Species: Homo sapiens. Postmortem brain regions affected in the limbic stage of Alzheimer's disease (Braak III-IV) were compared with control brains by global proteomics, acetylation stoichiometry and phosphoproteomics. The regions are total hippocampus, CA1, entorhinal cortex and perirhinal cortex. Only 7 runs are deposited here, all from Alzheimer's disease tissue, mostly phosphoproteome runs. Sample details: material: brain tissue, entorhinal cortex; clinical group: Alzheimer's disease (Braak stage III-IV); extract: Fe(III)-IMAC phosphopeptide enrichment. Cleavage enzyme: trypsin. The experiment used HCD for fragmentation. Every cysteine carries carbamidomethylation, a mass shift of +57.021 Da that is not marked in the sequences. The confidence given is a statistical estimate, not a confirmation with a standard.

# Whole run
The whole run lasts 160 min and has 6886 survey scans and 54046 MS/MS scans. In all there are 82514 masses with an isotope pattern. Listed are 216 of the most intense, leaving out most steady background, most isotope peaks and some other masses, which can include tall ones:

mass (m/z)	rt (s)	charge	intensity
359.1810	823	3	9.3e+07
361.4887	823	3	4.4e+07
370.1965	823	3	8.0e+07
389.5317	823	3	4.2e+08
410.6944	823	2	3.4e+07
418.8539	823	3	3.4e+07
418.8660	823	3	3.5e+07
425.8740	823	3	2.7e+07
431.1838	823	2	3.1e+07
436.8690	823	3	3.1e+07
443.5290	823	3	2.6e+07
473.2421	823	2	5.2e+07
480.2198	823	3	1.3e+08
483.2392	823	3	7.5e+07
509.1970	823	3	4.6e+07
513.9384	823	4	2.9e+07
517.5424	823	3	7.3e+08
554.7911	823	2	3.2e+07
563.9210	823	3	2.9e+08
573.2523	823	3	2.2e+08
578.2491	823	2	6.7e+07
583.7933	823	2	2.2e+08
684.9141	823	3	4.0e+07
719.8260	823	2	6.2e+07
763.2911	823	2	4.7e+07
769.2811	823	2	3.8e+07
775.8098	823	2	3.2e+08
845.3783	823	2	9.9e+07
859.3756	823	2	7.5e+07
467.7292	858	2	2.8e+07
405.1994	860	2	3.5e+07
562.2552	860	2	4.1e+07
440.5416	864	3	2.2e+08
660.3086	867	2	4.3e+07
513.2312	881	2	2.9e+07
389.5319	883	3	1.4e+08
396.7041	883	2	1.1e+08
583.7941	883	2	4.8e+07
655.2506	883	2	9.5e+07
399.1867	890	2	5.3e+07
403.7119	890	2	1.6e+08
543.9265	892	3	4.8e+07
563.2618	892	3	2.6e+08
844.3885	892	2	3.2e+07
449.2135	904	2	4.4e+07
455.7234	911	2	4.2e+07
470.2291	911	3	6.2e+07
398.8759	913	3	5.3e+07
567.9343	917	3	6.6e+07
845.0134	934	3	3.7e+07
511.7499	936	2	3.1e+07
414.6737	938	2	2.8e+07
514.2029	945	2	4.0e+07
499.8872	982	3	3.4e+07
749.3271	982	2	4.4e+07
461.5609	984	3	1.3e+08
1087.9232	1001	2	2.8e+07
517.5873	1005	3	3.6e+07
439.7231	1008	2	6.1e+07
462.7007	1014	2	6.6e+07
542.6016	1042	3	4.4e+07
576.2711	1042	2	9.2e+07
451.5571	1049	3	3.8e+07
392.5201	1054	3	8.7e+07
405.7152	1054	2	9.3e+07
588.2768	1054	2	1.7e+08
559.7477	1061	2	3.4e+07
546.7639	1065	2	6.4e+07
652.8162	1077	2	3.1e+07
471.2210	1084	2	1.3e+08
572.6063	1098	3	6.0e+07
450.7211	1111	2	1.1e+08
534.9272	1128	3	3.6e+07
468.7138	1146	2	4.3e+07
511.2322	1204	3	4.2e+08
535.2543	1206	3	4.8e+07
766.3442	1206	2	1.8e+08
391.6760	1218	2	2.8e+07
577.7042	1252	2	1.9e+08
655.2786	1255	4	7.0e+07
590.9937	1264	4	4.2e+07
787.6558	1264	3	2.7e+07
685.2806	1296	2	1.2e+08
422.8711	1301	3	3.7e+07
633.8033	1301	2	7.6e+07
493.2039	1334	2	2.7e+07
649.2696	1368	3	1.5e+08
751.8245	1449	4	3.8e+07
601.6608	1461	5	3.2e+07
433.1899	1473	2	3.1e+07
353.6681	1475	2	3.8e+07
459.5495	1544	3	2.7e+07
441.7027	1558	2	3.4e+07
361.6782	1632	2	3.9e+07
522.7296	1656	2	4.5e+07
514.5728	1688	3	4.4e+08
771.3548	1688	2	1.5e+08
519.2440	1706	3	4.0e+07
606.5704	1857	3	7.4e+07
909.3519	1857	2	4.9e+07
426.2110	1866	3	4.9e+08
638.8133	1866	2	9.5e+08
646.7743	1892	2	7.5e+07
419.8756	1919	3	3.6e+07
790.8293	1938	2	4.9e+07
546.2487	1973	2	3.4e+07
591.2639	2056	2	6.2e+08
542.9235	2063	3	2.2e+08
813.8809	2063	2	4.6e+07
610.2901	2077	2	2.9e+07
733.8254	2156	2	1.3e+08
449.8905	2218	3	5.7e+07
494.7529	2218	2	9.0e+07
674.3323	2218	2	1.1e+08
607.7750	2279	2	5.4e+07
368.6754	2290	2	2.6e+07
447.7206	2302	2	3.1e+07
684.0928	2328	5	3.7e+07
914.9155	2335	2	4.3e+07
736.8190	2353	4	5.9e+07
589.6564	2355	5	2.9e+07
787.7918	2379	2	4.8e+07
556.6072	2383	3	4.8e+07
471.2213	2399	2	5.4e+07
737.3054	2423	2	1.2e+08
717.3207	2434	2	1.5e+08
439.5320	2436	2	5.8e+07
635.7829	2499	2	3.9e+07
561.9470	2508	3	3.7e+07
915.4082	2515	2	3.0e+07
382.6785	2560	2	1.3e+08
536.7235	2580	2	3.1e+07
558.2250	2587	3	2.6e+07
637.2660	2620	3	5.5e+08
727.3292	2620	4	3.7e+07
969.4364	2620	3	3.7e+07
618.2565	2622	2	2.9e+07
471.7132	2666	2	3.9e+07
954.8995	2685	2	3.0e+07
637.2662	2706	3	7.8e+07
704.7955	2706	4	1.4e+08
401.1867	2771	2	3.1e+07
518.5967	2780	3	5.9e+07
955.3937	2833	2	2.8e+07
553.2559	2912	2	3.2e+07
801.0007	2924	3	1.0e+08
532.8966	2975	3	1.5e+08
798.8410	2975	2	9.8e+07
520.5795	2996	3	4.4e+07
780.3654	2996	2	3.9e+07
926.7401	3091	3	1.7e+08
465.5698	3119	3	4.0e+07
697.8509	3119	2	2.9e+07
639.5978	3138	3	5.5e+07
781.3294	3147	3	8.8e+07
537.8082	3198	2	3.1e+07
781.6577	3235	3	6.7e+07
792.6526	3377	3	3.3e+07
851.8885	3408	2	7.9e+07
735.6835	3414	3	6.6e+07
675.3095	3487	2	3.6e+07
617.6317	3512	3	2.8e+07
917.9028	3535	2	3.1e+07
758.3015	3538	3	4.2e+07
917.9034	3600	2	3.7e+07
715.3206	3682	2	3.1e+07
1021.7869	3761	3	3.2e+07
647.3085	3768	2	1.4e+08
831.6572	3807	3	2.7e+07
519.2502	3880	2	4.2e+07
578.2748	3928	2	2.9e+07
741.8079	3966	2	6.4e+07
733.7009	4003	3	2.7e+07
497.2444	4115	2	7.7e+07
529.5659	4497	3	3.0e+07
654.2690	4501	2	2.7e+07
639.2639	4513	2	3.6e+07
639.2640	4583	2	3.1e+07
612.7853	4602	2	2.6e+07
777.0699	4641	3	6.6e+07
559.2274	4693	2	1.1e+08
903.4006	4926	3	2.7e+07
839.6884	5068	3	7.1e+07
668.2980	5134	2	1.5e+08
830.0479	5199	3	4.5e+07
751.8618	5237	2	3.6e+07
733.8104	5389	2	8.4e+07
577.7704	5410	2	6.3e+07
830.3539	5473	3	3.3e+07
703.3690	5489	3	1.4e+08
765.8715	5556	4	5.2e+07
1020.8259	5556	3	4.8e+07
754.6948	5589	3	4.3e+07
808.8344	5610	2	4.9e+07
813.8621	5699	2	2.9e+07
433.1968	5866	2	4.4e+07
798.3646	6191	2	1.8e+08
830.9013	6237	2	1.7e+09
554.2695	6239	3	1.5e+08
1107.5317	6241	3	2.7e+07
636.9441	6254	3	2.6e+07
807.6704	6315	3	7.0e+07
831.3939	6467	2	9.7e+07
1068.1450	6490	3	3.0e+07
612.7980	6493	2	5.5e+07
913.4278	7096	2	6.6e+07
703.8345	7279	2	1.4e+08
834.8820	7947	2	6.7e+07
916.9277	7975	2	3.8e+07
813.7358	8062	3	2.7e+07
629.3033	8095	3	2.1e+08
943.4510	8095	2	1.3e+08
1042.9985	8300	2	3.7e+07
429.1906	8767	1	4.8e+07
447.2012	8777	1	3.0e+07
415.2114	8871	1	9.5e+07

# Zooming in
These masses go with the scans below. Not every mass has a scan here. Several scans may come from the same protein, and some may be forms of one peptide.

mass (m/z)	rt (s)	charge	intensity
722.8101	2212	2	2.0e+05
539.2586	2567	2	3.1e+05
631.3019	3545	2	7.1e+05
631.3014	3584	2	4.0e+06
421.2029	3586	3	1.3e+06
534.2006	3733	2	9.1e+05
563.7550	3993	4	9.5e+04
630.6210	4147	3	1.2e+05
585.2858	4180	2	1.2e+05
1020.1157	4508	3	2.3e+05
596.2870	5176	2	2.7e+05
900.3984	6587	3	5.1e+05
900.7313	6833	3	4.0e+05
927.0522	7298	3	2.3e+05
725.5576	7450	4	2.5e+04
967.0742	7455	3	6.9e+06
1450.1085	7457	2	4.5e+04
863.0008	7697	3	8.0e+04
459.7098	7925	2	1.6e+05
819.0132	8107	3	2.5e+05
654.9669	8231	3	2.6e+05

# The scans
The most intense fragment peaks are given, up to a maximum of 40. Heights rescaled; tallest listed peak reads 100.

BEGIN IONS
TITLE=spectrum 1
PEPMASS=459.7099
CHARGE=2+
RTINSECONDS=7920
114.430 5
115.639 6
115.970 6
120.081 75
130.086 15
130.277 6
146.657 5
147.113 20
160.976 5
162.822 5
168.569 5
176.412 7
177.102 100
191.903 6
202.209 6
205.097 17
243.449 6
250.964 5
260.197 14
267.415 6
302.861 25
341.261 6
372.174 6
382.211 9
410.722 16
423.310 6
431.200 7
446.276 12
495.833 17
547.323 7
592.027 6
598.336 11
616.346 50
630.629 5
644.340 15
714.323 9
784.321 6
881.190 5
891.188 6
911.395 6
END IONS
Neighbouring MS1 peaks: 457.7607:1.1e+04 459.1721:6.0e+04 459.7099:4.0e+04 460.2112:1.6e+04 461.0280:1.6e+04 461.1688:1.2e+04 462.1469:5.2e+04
Match: GFS(ph)TWLK - 98%
Source protein: Moesin (MSN, P26038)
Assignments: 120.08 (F immonium), 130.09 (y1-NH3), 147.11 (y1), 177.10 (a2), 205.10 (b2), 260.20 (y2), 382.21 (y6-H3PO4^2), 410.72 (precursor-H3PO4^2), 431.20 (y6^2), 446.28 (y3), 547.32 (y4), 616.35 (y5-H3PO4), 714.32 (y5)

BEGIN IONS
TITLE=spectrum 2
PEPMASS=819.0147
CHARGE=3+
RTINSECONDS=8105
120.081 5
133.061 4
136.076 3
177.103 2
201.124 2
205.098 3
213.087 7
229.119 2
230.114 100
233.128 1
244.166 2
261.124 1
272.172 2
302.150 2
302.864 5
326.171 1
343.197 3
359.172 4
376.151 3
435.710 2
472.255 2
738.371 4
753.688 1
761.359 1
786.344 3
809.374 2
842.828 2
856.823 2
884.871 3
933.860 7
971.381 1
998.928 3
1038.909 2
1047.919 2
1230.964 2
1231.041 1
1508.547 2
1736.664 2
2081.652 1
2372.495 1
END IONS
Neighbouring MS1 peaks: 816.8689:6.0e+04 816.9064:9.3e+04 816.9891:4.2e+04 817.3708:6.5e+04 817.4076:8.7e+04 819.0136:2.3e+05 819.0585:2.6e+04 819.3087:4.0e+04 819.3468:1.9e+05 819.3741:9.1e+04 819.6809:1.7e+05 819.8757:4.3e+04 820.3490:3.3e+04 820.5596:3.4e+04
Match: LDPYDS(ph)SEDDKEYVGFATLPN - 25%; LDPYDSS(ph)EDDKEYVGFATLPN - 25%; LDPY(ph)DSSEDDKEYVGFATLPN - 15%; LDPYDSSEDDKEY(ph)VGFATLPN - 15%; anything else - 20%
Source protein: Septin-4 (SEPTIN4, O43236)
Assignments (first sequence): 120.08 (F immonium), 133.06 (y1), 136.08 (Y immonium), 177.10 (int. GF-CO), 201.12 (a2), 205.10 (int. GF), 213.09 (y2-NH3), 229.12 (b2), 230.11 (y2), 233.13 (int. PY-CO), 261.12 (int. PY), 326.17 (b3), 343.20 (y3), 376.15 (int. DPY), 1047.92 (b18-H2O^2), 1736.66 (b14)

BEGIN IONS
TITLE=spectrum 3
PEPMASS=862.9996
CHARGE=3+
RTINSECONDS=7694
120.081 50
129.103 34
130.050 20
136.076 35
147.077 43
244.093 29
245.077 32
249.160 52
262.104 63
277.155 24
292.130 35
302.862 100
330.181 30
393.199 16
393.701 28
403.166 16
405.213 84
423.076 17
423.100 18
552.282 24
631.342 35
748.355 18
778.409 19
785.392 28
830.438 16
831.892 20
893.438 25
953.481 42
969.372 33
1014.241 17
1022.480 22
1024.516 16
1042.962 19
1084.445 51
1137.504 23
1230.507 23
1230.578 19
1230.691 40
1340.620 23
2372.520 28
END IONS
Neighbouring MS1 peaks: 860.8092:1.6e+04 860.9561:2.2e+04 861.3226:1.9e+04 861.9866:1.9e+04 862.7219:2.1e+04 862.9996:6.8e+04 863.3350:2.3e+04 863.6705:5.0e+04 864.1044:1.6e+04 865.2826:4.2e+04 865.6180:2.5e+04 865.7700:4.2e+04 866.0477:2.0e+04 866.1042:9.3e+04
Match: IYQFPDCDS(ph)DEDEDFKLQDQ - 99%
Source protein: Septin-4 (SEPTIN4, O43236)
Assignments: 120.08 (F immonium), 130.05 (y1-NH3), 136.08 (Y immonium), 147.08 (y1), 244.09 (y2-H2O), 245.08 (y2-NH3), 249.16 (a2), 262.10 (y2), 277.16 (b2), 292.13 (int. YQ), 405.21 (b3), 552.28 (b4), 631.34 (y5), 778.41 (y6), 893.44 (y7), 969.37 (y16-H3PO4^2), 1022.48 (y8), 1137.50 (y9)

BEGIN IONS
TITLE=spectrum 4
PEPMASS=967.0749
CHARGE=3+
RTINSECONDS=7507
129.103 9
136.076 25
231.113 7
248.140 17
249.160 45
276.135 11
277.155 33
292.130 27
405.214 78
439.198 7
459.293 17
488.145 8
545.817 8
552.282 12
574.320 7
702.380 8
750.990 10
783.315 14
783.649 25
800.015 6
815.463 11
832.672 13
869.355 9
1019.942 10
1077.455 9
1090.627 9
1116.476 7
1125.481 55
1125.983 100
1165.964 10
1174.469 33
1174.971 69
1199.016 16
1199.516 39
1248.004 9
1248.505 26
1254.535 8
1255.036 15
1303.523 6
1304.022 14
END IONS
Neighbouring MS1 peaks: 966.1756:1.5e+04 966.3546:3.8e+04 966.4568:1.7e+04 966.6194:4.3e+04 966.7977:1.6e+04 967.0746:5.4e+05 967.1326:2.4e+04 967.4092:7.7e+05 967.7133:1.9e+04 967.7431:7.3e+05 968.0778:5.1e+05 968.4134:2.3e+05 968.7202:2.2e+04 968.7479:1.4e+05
Compared with scan 3, the neutral mass is about 312.23 Da heavier. The peaks in common include that scan's b2, b3 and b4. Moved by the same mass: scan 3's y1 to 459.29 (y4 here), y2 to 574.32 (y5 here), y6 to 1090.63 (y9 here).
Match: IYQFPDCDS(ph)DEDEDFKLQDQALK - 90%
Source protein: Septin-4 (SEPTIN4, O43236)
Assignments: 129.10 (y1-H2O), 136.08 (Y immonium), 248.14 (int. QF-CO), 249.16 (a2), 276.14 (int. QF), 277.16 (b2), 292.13 (int. YQ), 405.21 (b3), 439.20 (int. YQF), 459.29 (y4), 488.15 (int. PDCD), 545.82 (y9^2), 552.28 (b4), 574.32 (y5), 702.38 (y6), 815.46 (y7), 1090.63 (y9), 1125.48 (y19-H3PO4^2), 1125.98 (y19-H3PO4^2 iso1), 1165.96 (y19-NH3^2), 1174.47 (y19^2), 1174.97 (y19^2 iso1), 1199.02 (y20-H3PO4^2), 1199.52 (y20-H3PO4^2 iso1), 1248.00 (y20^2), 1303.52 (y21-NH3^2), 1304.02 (y21-NH3^2 iso1)

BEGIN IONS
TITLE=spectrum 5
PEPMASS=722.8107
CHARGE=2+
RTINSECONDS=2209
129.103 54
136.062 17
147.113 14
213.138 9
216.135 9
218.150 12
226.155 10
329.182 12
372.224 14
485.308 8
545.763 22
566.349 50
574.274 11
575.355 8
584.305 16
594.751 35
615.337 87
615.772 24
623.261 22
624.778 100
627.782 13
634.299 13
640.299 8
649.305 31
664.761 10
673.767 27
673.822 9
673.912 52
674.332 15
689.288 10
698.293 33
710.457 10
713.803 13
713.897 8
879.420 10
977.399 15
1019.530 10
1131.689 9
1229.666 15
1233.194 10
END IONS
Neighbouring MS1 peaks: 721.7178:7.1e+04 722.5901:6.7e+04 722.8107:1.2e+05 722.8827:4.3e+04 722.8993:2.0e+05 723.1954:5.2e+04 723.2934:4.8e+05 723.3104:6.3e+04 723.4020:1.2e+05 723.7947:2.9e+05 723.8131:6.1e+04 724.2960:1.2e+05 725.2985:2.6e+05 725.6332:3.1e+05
Match: AGAGPGGPES(ph)PDAGPK - 90%
Source protein: Metabotropic glutamate receptor 5 (GRM5, P41594)
Assignments: 129.10 (y1-H2O), 147.11 (y1), 226.16 (y2-H2O), 372.22 (y4), 545.76 (y12-H3PO4^2), 574.27 (y13-H3PO4^2), 584.31 (y6), 594.75 (y12^2), 623.26 (y13^2), 673.82 (precursor-H3PO4^2), 713.80 (precursor-H2O^2), 879.42 (y9-H3PO4), 977.40 (y9)

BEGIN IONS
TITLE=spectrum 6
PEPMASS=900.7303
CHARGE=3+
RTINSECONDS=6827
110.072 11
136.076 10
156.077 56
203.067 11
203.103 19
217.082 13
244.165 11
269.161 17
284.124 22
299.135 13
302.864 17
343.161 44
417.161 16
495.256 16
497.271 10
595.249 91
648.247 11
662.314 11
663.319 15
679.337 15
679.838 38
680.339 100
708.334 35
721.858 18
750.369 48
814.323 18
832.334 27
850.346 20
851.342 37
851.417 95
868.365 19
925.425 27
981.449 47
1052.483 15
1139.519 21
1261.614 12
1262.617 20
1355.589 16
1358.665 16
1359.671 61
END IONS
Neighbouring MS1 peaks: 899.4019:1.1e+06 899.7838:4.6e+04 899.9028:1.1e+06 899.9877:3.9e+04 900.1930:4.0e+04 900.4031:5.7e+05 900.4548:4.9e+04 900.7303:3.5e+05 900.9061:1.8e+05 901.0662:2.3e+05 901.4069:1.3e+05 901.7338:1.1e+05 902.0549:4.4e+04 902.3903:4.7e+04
Match: DSVDSGSTTPNSPVSESALCIPSS(ph)PK as its M+1 isotope - 75%; DSVDSGSTTPNSPVSESALCIPS(ph)SPK as its M+1 isotope - 15%
Source protein: Metabotropic glutamate receptor 5 (GRM5, P41594)
Assignments (first sequence): 203.07 (b2), 244.17 (y2), 284.12 (b3-H2O), 299.14 (int. PNS), 417.16 (b4), 495.26 (int. PNSPV), 497.27 (y5-H3PO4), 595.25 (y5), 648.25 (b7), 708.33 (y6), 832.33 (b9-H2O), 850.35 (b9), 851.34 (y7-NH3), 868.37 (y7), 925.43 (y17^2), 981.45 (y8), 1052.48 (y9), 1139.52 (y10), 1355.59 (y12)

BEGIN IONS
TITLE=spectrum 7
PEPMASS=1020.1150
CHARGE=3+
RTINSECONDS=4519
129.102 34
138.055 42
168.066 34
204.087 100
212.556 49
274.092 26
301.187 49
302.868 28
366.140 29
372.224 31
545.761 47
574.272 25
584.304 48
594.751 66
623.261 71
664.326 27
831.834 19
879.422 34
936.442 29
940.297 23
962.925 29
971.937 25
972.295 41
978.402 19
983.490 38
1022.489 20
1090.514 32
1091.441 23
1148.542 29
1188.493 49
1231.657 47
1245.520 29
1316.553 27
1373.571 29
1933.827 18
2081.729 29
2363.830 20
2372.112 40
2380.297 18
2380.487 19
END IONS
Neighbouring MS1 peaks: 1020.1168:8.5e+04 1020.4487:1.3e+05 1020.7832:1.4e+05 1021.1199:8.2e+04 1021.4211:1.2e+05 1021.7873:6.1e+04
Compared with scan 5, the neutral mass is about 1613.72 Da heavier. Recurring here: scan 5's y4, y6, y12^2 and y13^2.
Match: LGAGAGAGGSAGGVGATGGAGCAGAGPGGPES(ph)PDAGPK - 90%
Source protein: Metabotropic glutamate receptor 5 (GRM5, P41594)
Assignments: 129.10 (y1-H2O), 301.19 (y3), 372.22 (y4), 545.76 (y12-H3PO4^2), 574.27 (y13-H3PO4^2), 584.30 (y6), 594.75 (y12^2), 623.26 (y13^2), 879.42 (y9-H3PO4), 936.44 (y10-H3PO4), 983.49 (b14), 1090.51 (y12-H3PO4), 1091.44 (y11), 1188.49 (y12), 1245.52 (y13), 1316.55 (y14), 1373.57 (y15)

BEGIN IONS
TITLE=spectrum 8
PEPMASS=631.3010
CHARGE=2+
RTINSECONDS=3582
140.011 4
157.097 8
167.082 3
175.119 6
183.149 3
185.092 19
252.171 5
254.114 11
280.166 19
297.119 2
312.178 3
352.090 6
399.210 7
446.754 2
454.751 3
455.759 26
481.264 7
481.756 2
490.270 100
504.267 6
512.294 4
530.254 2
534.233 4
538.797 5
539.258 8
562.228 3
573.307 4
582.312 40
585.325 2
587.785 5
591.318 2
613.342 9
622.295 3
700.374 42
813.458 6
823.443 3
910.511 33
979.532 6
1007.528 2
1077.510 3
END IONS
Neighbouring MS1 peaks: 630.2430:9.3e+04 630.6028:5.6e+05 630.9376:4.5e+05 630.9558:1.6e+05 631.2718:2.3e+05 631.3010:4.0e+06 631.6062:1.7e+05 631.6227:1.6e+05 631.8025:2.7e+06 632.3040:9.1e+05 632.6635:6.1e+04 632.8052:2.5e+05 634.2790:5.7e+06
Match: SPS(ph)PISTLSHR - 99%
Source protein: Metabotropic glutamate receptor 5 (GRM5, P41594)
Assignments: 157.10 (a2), 167.08 (b2-H2O), 175.12 (y1), 185.09 (b2), 254.11 (b3-H3PO4), 312.18 (y2), 352.09 (b3), 399.21 (y3), 446.75 (y8-H2O^2), 455.76 (y8^2), 490.27 (y9-H3PO4^2), 512.29 (y4), 530.25 (y9-H2O^2), 534.23 (a5), 538.80 (y10-H3PO4^2), 539.26 (y9^2), 562.23 (b5), 582.31 (precursor-H3PO4^2), 587.79 (y10^2), 613.34 (y5), 622.30 (precursor-H2O^2), 700.37 (y6), 813.46 (y7), 910.51 (y8), 979.53 (y9-H3PO4), 1077.51 (y9)

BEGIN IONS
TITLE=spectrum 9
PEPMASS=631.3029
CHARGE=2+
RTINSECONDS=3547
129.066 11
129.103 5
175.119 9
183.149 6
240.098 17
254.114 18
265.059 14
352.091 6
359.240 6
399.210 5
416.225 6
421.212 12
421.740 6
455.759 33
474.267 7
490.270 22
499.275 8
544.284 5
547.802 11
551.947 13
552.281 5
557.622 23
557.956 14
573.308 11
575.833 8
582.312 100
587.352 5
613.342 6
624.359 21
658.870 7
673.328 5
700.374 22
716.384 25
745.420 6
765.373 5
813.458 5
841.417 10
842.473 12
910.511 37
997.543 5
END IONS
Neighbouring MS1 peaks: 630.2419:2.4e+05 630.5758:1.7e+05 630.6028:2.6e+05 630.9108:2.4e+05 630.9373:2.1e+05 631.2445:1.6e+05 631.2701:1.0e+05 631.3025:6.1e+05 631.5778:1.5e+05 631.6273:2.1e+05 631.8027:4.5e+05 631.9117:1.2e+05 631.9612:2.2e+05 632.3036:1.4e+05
Same precursor as scan 8. A modification may sit on another residue here, which would move the fragments between the two sites. Shared peaks include that scan's b3, y1, y3, y5, y6, y7, y8 and y8^2.
Match: S(ph)PSPISTLSHR - 99%
Source protein: Metabotropic glutamate receptor 5 (GRM5, P41594)
Assignments: 175.12 (y1), 254.11 (b3-H3PO4), 265.06 (b2), 352.09 (b3), 399.21 (y3), 455.76 (y8^2), 490.27 (y9-H2O^2), 499.28 (y9^2), 547.80 (y10^2), 582.31 (precursor-H3PO4^2), 613.34 (y5), 700.37 (y6), 813.46 (y7), 910.51 (y8), 997.54 (y9)

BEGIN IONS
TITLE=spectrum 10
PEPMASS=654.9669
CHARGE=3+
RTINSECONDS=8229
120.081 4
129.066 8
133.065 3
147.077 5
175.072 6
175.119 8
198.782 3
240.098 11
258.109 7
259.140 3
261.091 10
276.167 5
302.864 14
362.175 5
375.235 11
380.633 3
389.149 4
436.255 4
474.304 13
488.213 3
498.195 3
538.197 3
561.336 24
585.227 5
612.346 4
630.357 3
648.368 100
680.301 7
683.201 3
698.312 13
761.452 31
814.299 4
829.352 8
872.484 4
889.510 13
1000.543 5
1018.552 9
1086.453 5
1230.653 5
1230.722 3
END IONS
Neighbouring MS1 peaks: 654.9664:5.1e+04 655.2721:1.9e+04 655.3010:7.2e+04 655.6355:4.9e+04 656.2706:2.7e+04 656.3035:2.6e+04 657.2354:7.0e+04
Match: SSSS(ph)QGSLMEQISSVVTR - 40%; SSS(ph)SQGSLMEQISSVVTR - 30%; SSSSQGS(ph)LMEQISSVVTR - 25%
Source protein: Metabotropic glutamate receptor 5 (GRM5, P41594)
Assignments (first sequence): 147.08 (a2), 175.07 (b2), 175.12 (y1), 240.10 (int. EQ-H2O), 258.11 (int. EQ), 259.14 (y2-NH3), 261.09 (int. ME), 276.17 (y2), 375.24 (y3), 389.15 (int. MEQ), 436.26 (y8-H2O^2), 474.30 (y4), 561.34 (y5), 630.36 (y6-H2O), 648.37 (y6), 683.20 (b7-H2O), 761.45 (y7), 814.30 (b8), 872.48 (y8-NH3), 889.51 (y8), 1000.54 (y9-H2O), 1018.55 (y9)

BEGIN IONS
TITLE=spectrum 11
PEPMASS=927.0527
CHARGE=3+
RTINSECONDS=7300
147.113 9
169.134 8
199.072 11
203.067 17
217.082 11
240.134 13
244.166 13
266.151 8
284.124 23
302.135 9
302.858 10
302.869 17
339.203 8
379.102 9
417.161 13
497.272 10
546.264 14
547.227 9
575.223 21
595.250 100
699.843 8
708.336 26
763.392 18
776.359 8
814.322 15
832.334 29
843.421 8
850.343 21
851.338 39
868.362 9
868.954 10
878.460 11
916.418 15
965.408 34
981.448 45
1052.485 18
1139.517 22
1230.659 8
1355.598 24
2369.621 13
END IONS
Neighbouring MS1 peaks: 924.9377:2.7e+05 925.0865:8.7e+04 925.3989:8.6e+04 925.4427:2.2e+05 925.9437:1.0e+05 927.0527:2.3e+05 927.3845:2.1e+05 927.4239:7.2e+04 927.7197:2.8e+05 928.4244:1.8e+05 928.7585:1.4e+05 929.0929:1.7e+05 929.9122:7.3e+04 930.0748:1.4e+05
Match: DSVDSGSTTPNS(ph)PVSESALCIPSS(ph)PK - 85%; DSVDSGSTTPNS(ph)PVSESALCIPS(ph)SPK - 15%
Source protein: Metabotropic glutamate receptor 5 (GRM5, P41594)
Assignments (first sequence): 147.11 (y1), 199.07 (int. SE-H2O), 203.07 (b2), 217.08 (int. SE), 244.17 (y2), 284.12 (b3-H2O), 302.14 (b3), 379.10 (int. PNS(ph)), 417.16 (b4), 497.27 (y5-H3PO4), 575.22 (int. PNS(ph)PV), 595.25 (y5), 708.34 (y6), 776.36 (y14^2), 832.33 (b9-H2O), 850.34 (b9), 851.34 (y7-NH3), 868.36 (y7), 916.42 (y17-H3PO4^2), 965.41 (y17^2), 981.45 (y8), 1052.49 (y9), 1139.52 (y10), 1355.60 (y12)

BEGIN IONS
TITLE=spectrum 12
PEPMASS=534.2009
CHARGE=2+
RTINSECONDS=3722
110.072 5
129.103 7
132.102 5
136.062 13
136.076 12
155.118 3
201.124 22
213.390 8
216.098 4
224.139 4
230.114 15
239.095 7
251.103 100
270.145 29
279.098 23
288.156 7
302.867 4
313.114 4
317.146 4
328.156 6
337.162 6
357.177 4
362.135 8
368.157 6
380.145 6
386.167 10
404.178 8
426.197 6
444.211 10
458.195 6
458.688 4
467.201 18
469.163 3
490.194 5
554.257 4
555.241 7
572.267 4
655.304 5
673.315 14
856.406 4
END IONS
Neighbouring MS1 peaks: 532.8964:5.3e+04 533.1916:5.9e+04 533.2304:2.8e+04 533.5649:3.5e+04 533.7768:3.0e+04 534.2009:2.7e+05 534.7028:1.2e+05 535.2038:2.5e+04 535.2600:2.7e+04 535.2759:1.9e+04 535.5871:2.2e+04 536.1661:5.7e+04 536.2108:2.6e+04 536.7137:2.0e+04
Match: DYTQSSSS(ph)L - 50%; DYTQSSS(ph)SL - 25%; DYTQSS(ph)SSL - 15%; DYTQS(ph)SSSL - 5%
Source protein: Metabotropic glutamate receptor 5 (GRM5, P41594)
Assignments (first sequence): 132.10 (y1), 136.08 (Y immonium), 201.12 (y2-H3PO4), 216.10 (int. QS), 230.11 (int. TQ), 251.10 (a2), 279.10 (b2), 288.16 (y3-H3PO4), 317.15 (int. TQS), 362.14 (b3-H2O), 380.15 (b3), 404.18 (int. TQSS), 490.19 (b4-H2O)

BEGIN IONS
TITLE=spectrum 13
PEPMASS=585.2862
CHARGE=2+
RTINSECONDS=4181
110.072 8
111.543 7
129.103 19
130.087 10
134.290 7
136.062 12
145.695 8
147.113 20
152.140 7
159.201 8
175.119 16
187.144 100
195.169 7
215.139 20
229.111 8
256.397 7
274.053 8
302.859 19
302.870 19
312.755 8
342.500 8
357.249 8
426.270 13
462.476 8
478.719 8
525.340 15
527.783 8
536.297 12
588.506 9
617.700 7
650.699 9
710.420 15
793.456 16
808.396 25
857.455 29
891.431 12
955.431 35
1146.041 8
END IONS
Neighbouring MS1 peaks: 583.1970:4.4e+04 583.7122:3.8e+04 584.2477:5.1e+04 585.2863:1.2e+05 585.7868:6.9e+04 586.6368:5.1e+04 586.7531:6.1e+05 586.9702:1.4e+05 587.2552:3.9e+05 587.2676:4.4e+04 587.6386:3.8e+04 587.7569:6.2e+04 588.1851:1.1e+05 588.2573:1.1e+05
Match: TLM(ox)NAVS(ph)PLK - 99%
Source protein: WASH complex subunit 5 (WASHC5, Q12768)
Assignments: 129.10 (y1-H2O), 130.09 (y1-NH3), 147.11 (y1), 187.14 (a2), 215.14 (b2), 357.25 (y3), 426.27 (y4-H3PO4), 525.34 (y5-H3PO4), 536.30 (precursor-H3PO4^2), 710.42 (y7-H3PO4), 808.40 (y7), 857.46 (y8-H3PO4), 891.43 (y8-CH4SO), 955.43 (y8)

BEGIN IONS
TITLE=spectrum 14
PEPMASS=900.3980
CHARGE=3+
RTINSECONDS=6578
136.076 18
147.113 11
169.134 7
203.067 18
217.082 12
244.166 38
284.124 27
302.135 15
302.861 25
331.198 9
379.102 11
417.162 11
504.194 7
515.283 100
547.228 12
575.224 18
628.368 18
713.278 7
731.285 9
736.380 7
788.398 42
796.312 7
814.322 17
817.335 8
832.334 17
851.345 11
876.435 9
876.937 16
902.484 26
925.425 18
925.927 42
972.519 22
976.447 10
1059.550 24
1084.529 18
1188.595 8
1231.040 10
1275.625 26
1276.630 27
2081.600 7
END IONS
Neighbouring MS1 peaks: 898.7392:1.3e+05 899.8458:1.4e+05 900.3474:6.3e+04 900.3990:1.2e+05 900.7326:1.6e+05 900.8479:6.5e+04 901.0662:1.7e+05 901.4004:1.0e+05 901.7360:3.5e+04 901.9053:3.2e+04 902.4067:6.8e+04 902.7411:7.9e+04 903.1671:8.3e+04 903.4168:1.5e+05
Compared with scan 11, the neutral mass is about 79.96 Da lighter. Recurring here: scan 11's b2, b3, b4, y1 and y2. Moved by the same mass: scan 11's y5 to 515.28, y6 to 628.37, y7 to 788.40, y9 to 972.52, y10 to 1059.55.
Match: DSVDSGSTTPNS(ph)PVSESALCIPSSPK - 98%
Source protein: Metabotropic glutamate receptor 5 (GRM5, P41594)
Assignments: 147.11 (y1), 203.07 (b2), 217.08 (int. SE), 244.17 (y2), 284.12 (b3-H2O), 302.14 (b3), 331.20 (y3), 379.10 (int. PNS(ph)), 417.16 (b4), 504.19 (b5), 515.28 (y5), 575.22 (int. PNS(ph)PV), 628.37 (y6), 731.29 (b8-H2O), 736.38 (y14^2), 788.40 (y7), 832.33 (b9-H2O), 876.44 (y17-H3PO4^2), 876.94 (y17-H3PO4^2 iso1), 925.43 (y17^2), 972.52 (y9), 1059.55 (y10), 1188.60 (y11), 1275.63 (y12), 1276.63 (y12 iso1)

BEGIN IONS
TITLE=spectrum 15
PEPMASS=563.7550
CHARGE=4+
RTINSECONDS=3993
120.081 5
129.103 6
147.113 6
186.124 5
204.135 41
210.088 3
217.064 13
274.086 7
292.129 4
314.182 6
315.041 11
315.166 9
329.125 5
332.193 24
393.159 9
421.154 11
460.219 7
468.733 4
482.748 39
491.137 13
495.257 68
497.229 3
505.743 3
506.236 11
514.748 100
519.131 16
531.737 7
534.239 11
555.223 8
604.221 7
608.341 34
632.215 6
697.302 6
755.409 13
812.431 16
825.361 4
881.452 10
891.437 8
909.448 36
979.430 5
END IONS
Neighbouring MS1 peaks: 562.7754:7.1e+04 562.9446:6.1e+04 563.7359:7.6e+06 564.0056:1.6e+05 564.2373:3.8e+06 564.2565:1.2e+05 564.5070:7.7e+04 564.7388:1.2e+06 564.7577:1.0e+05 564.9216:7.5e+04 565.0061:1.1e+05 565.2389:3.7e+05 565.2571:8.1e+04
Match: M(ox)S(ph)GFIYQGKLPTTGMTIT(ph)K as its M+2 isotope - 30%; M(ox)S(ph)GFIYQGKLPTTGMT(ph)ITK as its M+2 isotope - 25%; M(ox)S(ph)GFIYQGKLPTT(ph)GMTITK as its M+2 isotope - 20%; M(ox)S(ph)GFIYQGKLPT(ph)TGMTITK as its M+2 isotope - 15%
Source protein: Rho guanine nucleotide exchange factor 7 (ARHGEF7, Q14155)
Assignments (first sequence): 120.08 (F immonium), 129.10 (y1-H2O), 147.11 (y1), 217.06 (b2-H3PO4), 274.09 (b3-H3PO4), 315.04 (b2), 421.15 (b4-H3PO4), 491.14 (a4), 505.74 (b9-H3PO4^2), 506.24 (y9-H2O^2), 519.13 (b4), 534.24 (b5-H3PO4), 604.22 (a5), 632.22 (b5), 697.30 (b6-H3PO4), 825.36 (b7-H3PO4)

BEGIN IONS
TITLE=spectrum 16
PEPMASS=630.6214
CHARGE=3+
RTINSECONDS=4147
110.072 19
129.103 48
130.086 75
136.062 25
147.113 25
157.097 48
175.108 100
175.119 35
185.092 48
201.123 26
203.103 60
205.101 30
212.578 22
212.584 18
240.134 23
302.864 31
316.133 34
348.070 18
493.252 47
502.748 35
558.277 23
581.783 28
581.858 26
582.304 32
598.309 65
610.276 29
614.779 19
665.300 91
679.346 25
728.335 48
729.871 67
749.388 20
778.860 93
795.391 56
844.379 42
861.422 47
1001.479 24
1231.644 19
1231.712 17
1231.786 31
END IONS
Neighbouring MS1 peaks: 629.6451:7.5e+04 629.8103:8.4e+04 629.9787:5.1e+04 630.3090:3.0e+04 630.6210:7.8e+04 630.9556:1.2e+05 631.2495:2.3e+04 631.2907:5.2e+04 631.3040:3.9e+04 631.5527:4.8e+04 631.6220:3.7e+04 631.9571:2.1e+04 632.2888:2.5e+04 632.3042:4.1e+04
Match: TTMTVEKAS(ph)PVGDGNFR - 99%
Source protein: Isoform 2 of C2 domain-containing protein 5 (C2CD5, Q86YS7-2) (or a close relative)
Assignments: 129.10 (int. VG-CO), 157.10 (int. VG), 175.11 (a2), 175.12 (y1), 185.09 (b2-H2O), 201.12 (int. TV), 203.10 (b2), 316.13 (b3-H2O), 493.25 (y4), 665.30 (y6), 679.35 (y13-H3PO4^2), 728.34 (y13^2), 729.87 (y14-H3PO4^2), 778.86 (y14^2), 795.39 (y15-H3PO4^2), 844.38 (y15^2), 861.42 (y8), 1001.48 (y10-H3PO4)

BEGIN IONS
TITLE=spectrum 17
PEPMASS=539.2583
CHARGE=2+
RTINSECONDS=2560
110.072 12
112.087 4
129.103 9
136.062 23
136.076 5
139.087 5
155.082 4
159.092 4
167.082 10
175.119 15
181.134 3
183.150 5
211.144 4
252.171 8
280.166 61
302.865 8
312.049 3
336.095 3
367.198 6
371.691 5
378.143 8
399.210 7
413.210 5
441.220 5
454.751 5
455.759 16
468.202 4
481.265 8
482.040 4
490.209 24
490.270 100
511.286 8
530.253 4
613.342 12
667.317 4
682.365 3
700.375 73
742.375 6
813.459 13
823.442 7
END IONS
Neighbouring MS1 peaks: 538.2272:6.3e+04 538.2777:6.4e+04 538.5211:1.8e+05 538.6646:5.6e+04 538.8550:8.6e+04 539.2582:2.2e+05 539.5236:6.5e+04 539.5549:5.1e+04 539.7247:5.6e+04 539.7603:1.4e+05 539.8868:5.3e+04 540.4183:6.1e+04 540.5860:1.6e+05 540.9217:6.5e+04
Against scan 8, this peptide measures about 184.09 Da lighter. The peaks in common include scan 8's y1, y3, y5, y6, y7 and y8^2. Moved by the same mass: that scan's b5 to 378.14 (b3 here).
Match: S(ph)PISTLSHR - 99%
Source protein: Metabotropic glutamate receptor 5 (GRM5, P41594)
Assignments: 110.07 (H immonium), 112.09 (R-NH3 immonium), 167.08 (b2-H3PO4), 175.12 (y1), 183.15 (int. PI-CO), 211.14 (int. PI), 280.17 (b3-H3PO4), 367.20 (b4-H3PO4), 378.14 (b3), 399.21 (y3), 455.76 (y8^2), 490.27 (precursor-H3PO4^2), 530.25 (precursor-H2O^2), 613.34 (y5), 682.37 (y6-H2O), 700.38 (y6), 813.46 (y7)

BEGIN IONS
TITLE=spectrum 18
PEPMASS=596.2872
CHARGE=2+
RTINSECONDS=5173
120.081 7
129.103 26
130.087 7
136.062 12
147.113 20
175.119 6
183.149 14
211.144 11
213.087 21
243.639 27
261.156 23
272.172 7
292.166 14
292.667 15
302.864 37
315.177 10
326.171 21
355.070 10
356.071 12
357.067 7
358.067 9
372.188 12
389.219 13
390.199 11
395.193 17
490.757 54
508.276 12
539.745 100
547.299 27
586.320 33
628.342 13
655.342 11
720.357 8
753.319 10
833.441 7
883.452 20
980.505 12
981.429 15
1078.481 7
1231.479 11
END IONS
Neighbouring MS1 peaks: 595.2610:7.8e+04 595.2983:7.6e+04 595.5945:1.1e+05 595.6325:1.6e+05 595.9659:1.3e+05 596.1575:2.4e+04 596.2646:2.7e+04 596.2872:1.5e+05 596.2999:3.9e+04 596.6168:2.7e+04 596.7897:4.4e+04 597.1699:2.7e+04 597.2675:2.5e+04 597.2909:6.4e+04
Match: LPDLS(ph)PVENK - 99%
Source protein: Protein PRRC2C (PRRC2C, Q9Y520)
Assignments: 129.10 (y1-H2O), 130.09 (y1-NH3), 147.11 (y1), 183.15 (a2), 211.14 (b2), 213.09 (int. PD), 261.16 (y2), 326.17 (b3), 372.19 (y3-H2O), 390.20 (y3), 490.76 (y9-H3PO4^2), 508.28 (b5-H3PO4), 539.75 (y9^2), 547.30 (precursor-H3PO4^2), 586.32 (y5), 655.34 (y6-H3PO4), 753.32 (y6), 833.44 (b8-H3PO4), 883.45 (y8-H3PO4), 980.51 (y9-H3PO4), 981.43 (y8), 1078.48 (y9)

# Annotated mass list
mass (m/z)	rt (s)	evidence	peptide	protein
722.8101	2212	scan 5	AGAGPGGPES(ph)PDAGPK	GRM5
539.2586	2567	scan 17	S(ph)PISTLSHR	GRM5
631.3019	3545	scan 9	S(ph)PSPISTLSHR	GRM5
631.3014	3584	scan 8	SPS(ph)PISTLSHR	GRM5
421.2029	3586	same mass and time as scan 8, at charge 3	SPS(ph)PISTLSHR	GRM5
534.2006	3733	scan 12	DYTQSSSS(ph)L (site uncertain)	GRM5
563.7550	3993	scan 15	M(ox)S(ph)GFIYQGKLPTTGMTIT(ph)K as its M+2 isotope (site uncertain)	ARHGEF7
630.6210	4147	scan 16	TTMTVEKAS(ph)PVGDGNFR	C2CD5 (or a close relative)
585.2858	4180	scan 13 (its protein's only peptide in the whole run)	TLM(ox)NAVS(ph)PLK	WASHC5 (rests on one peptide)
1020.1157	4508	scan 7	LGAGAGAGGSAGGVGATGGAGCAGAGPGGPES(ph)PDAGPK	GRM5
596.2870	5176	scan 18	LPDLS(ph)PVENK	PRRC2C
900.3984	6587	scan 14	DSVDSGSTTPNS(ph)PVSESALCIPSSPK	GRM5
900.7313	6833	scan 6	DSVDSGSTTPNSPVSESALCIPSS(ph)PK as its M+1 isotope (site uncertain)	GRM5
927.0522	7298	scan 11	DSVDSGSTTPNS(ph)PVSESALCIPSS(ph)PK (site uncertain)	GRM5
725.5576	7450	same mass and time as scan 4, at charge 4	IYQFPDCDS(ph)DEDEDFKLQDQALK	SEPTIN4
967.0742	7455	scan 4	IYQFPDCDS(ph)DEDEDFKLQDQALK	SEPTIN4
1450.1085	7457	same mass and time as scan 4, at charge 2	IYQFPDCDS(ph)DEDEDFKLQDQALK	SEPTIN4
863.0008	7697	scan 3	IYQFPDCDS(ph)DEDEDFKLQDQ	SEPTIN4
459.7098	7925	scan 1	GFS(ph)TWLK	MSN
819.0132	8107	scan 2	LDPYDS(ph)SEDDKEYVGFATLPN (site uncertain)	SEPTIN4
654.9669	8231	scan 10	SSSS(ph)QGSLMEQISSVVTR (site uncertain)	GRM5

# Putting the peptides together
- Scans 2, 3 and 4: 3 peptides of Septin-4 (SEPTIN4, O43236). These scans cover residues 112-132 and 317-339 of its 478 residues.
- Scans 5, 6, 7, 8, 9, 10, 11, 12, 14 and 17: 7 peptides of Metabotropic glutamate receptor 5 (GRM5, P41594). These scans cover residues 961-998, 1018-1028, 1050-1067, 1171-1196 and 1204-1212 of its 1212 residues.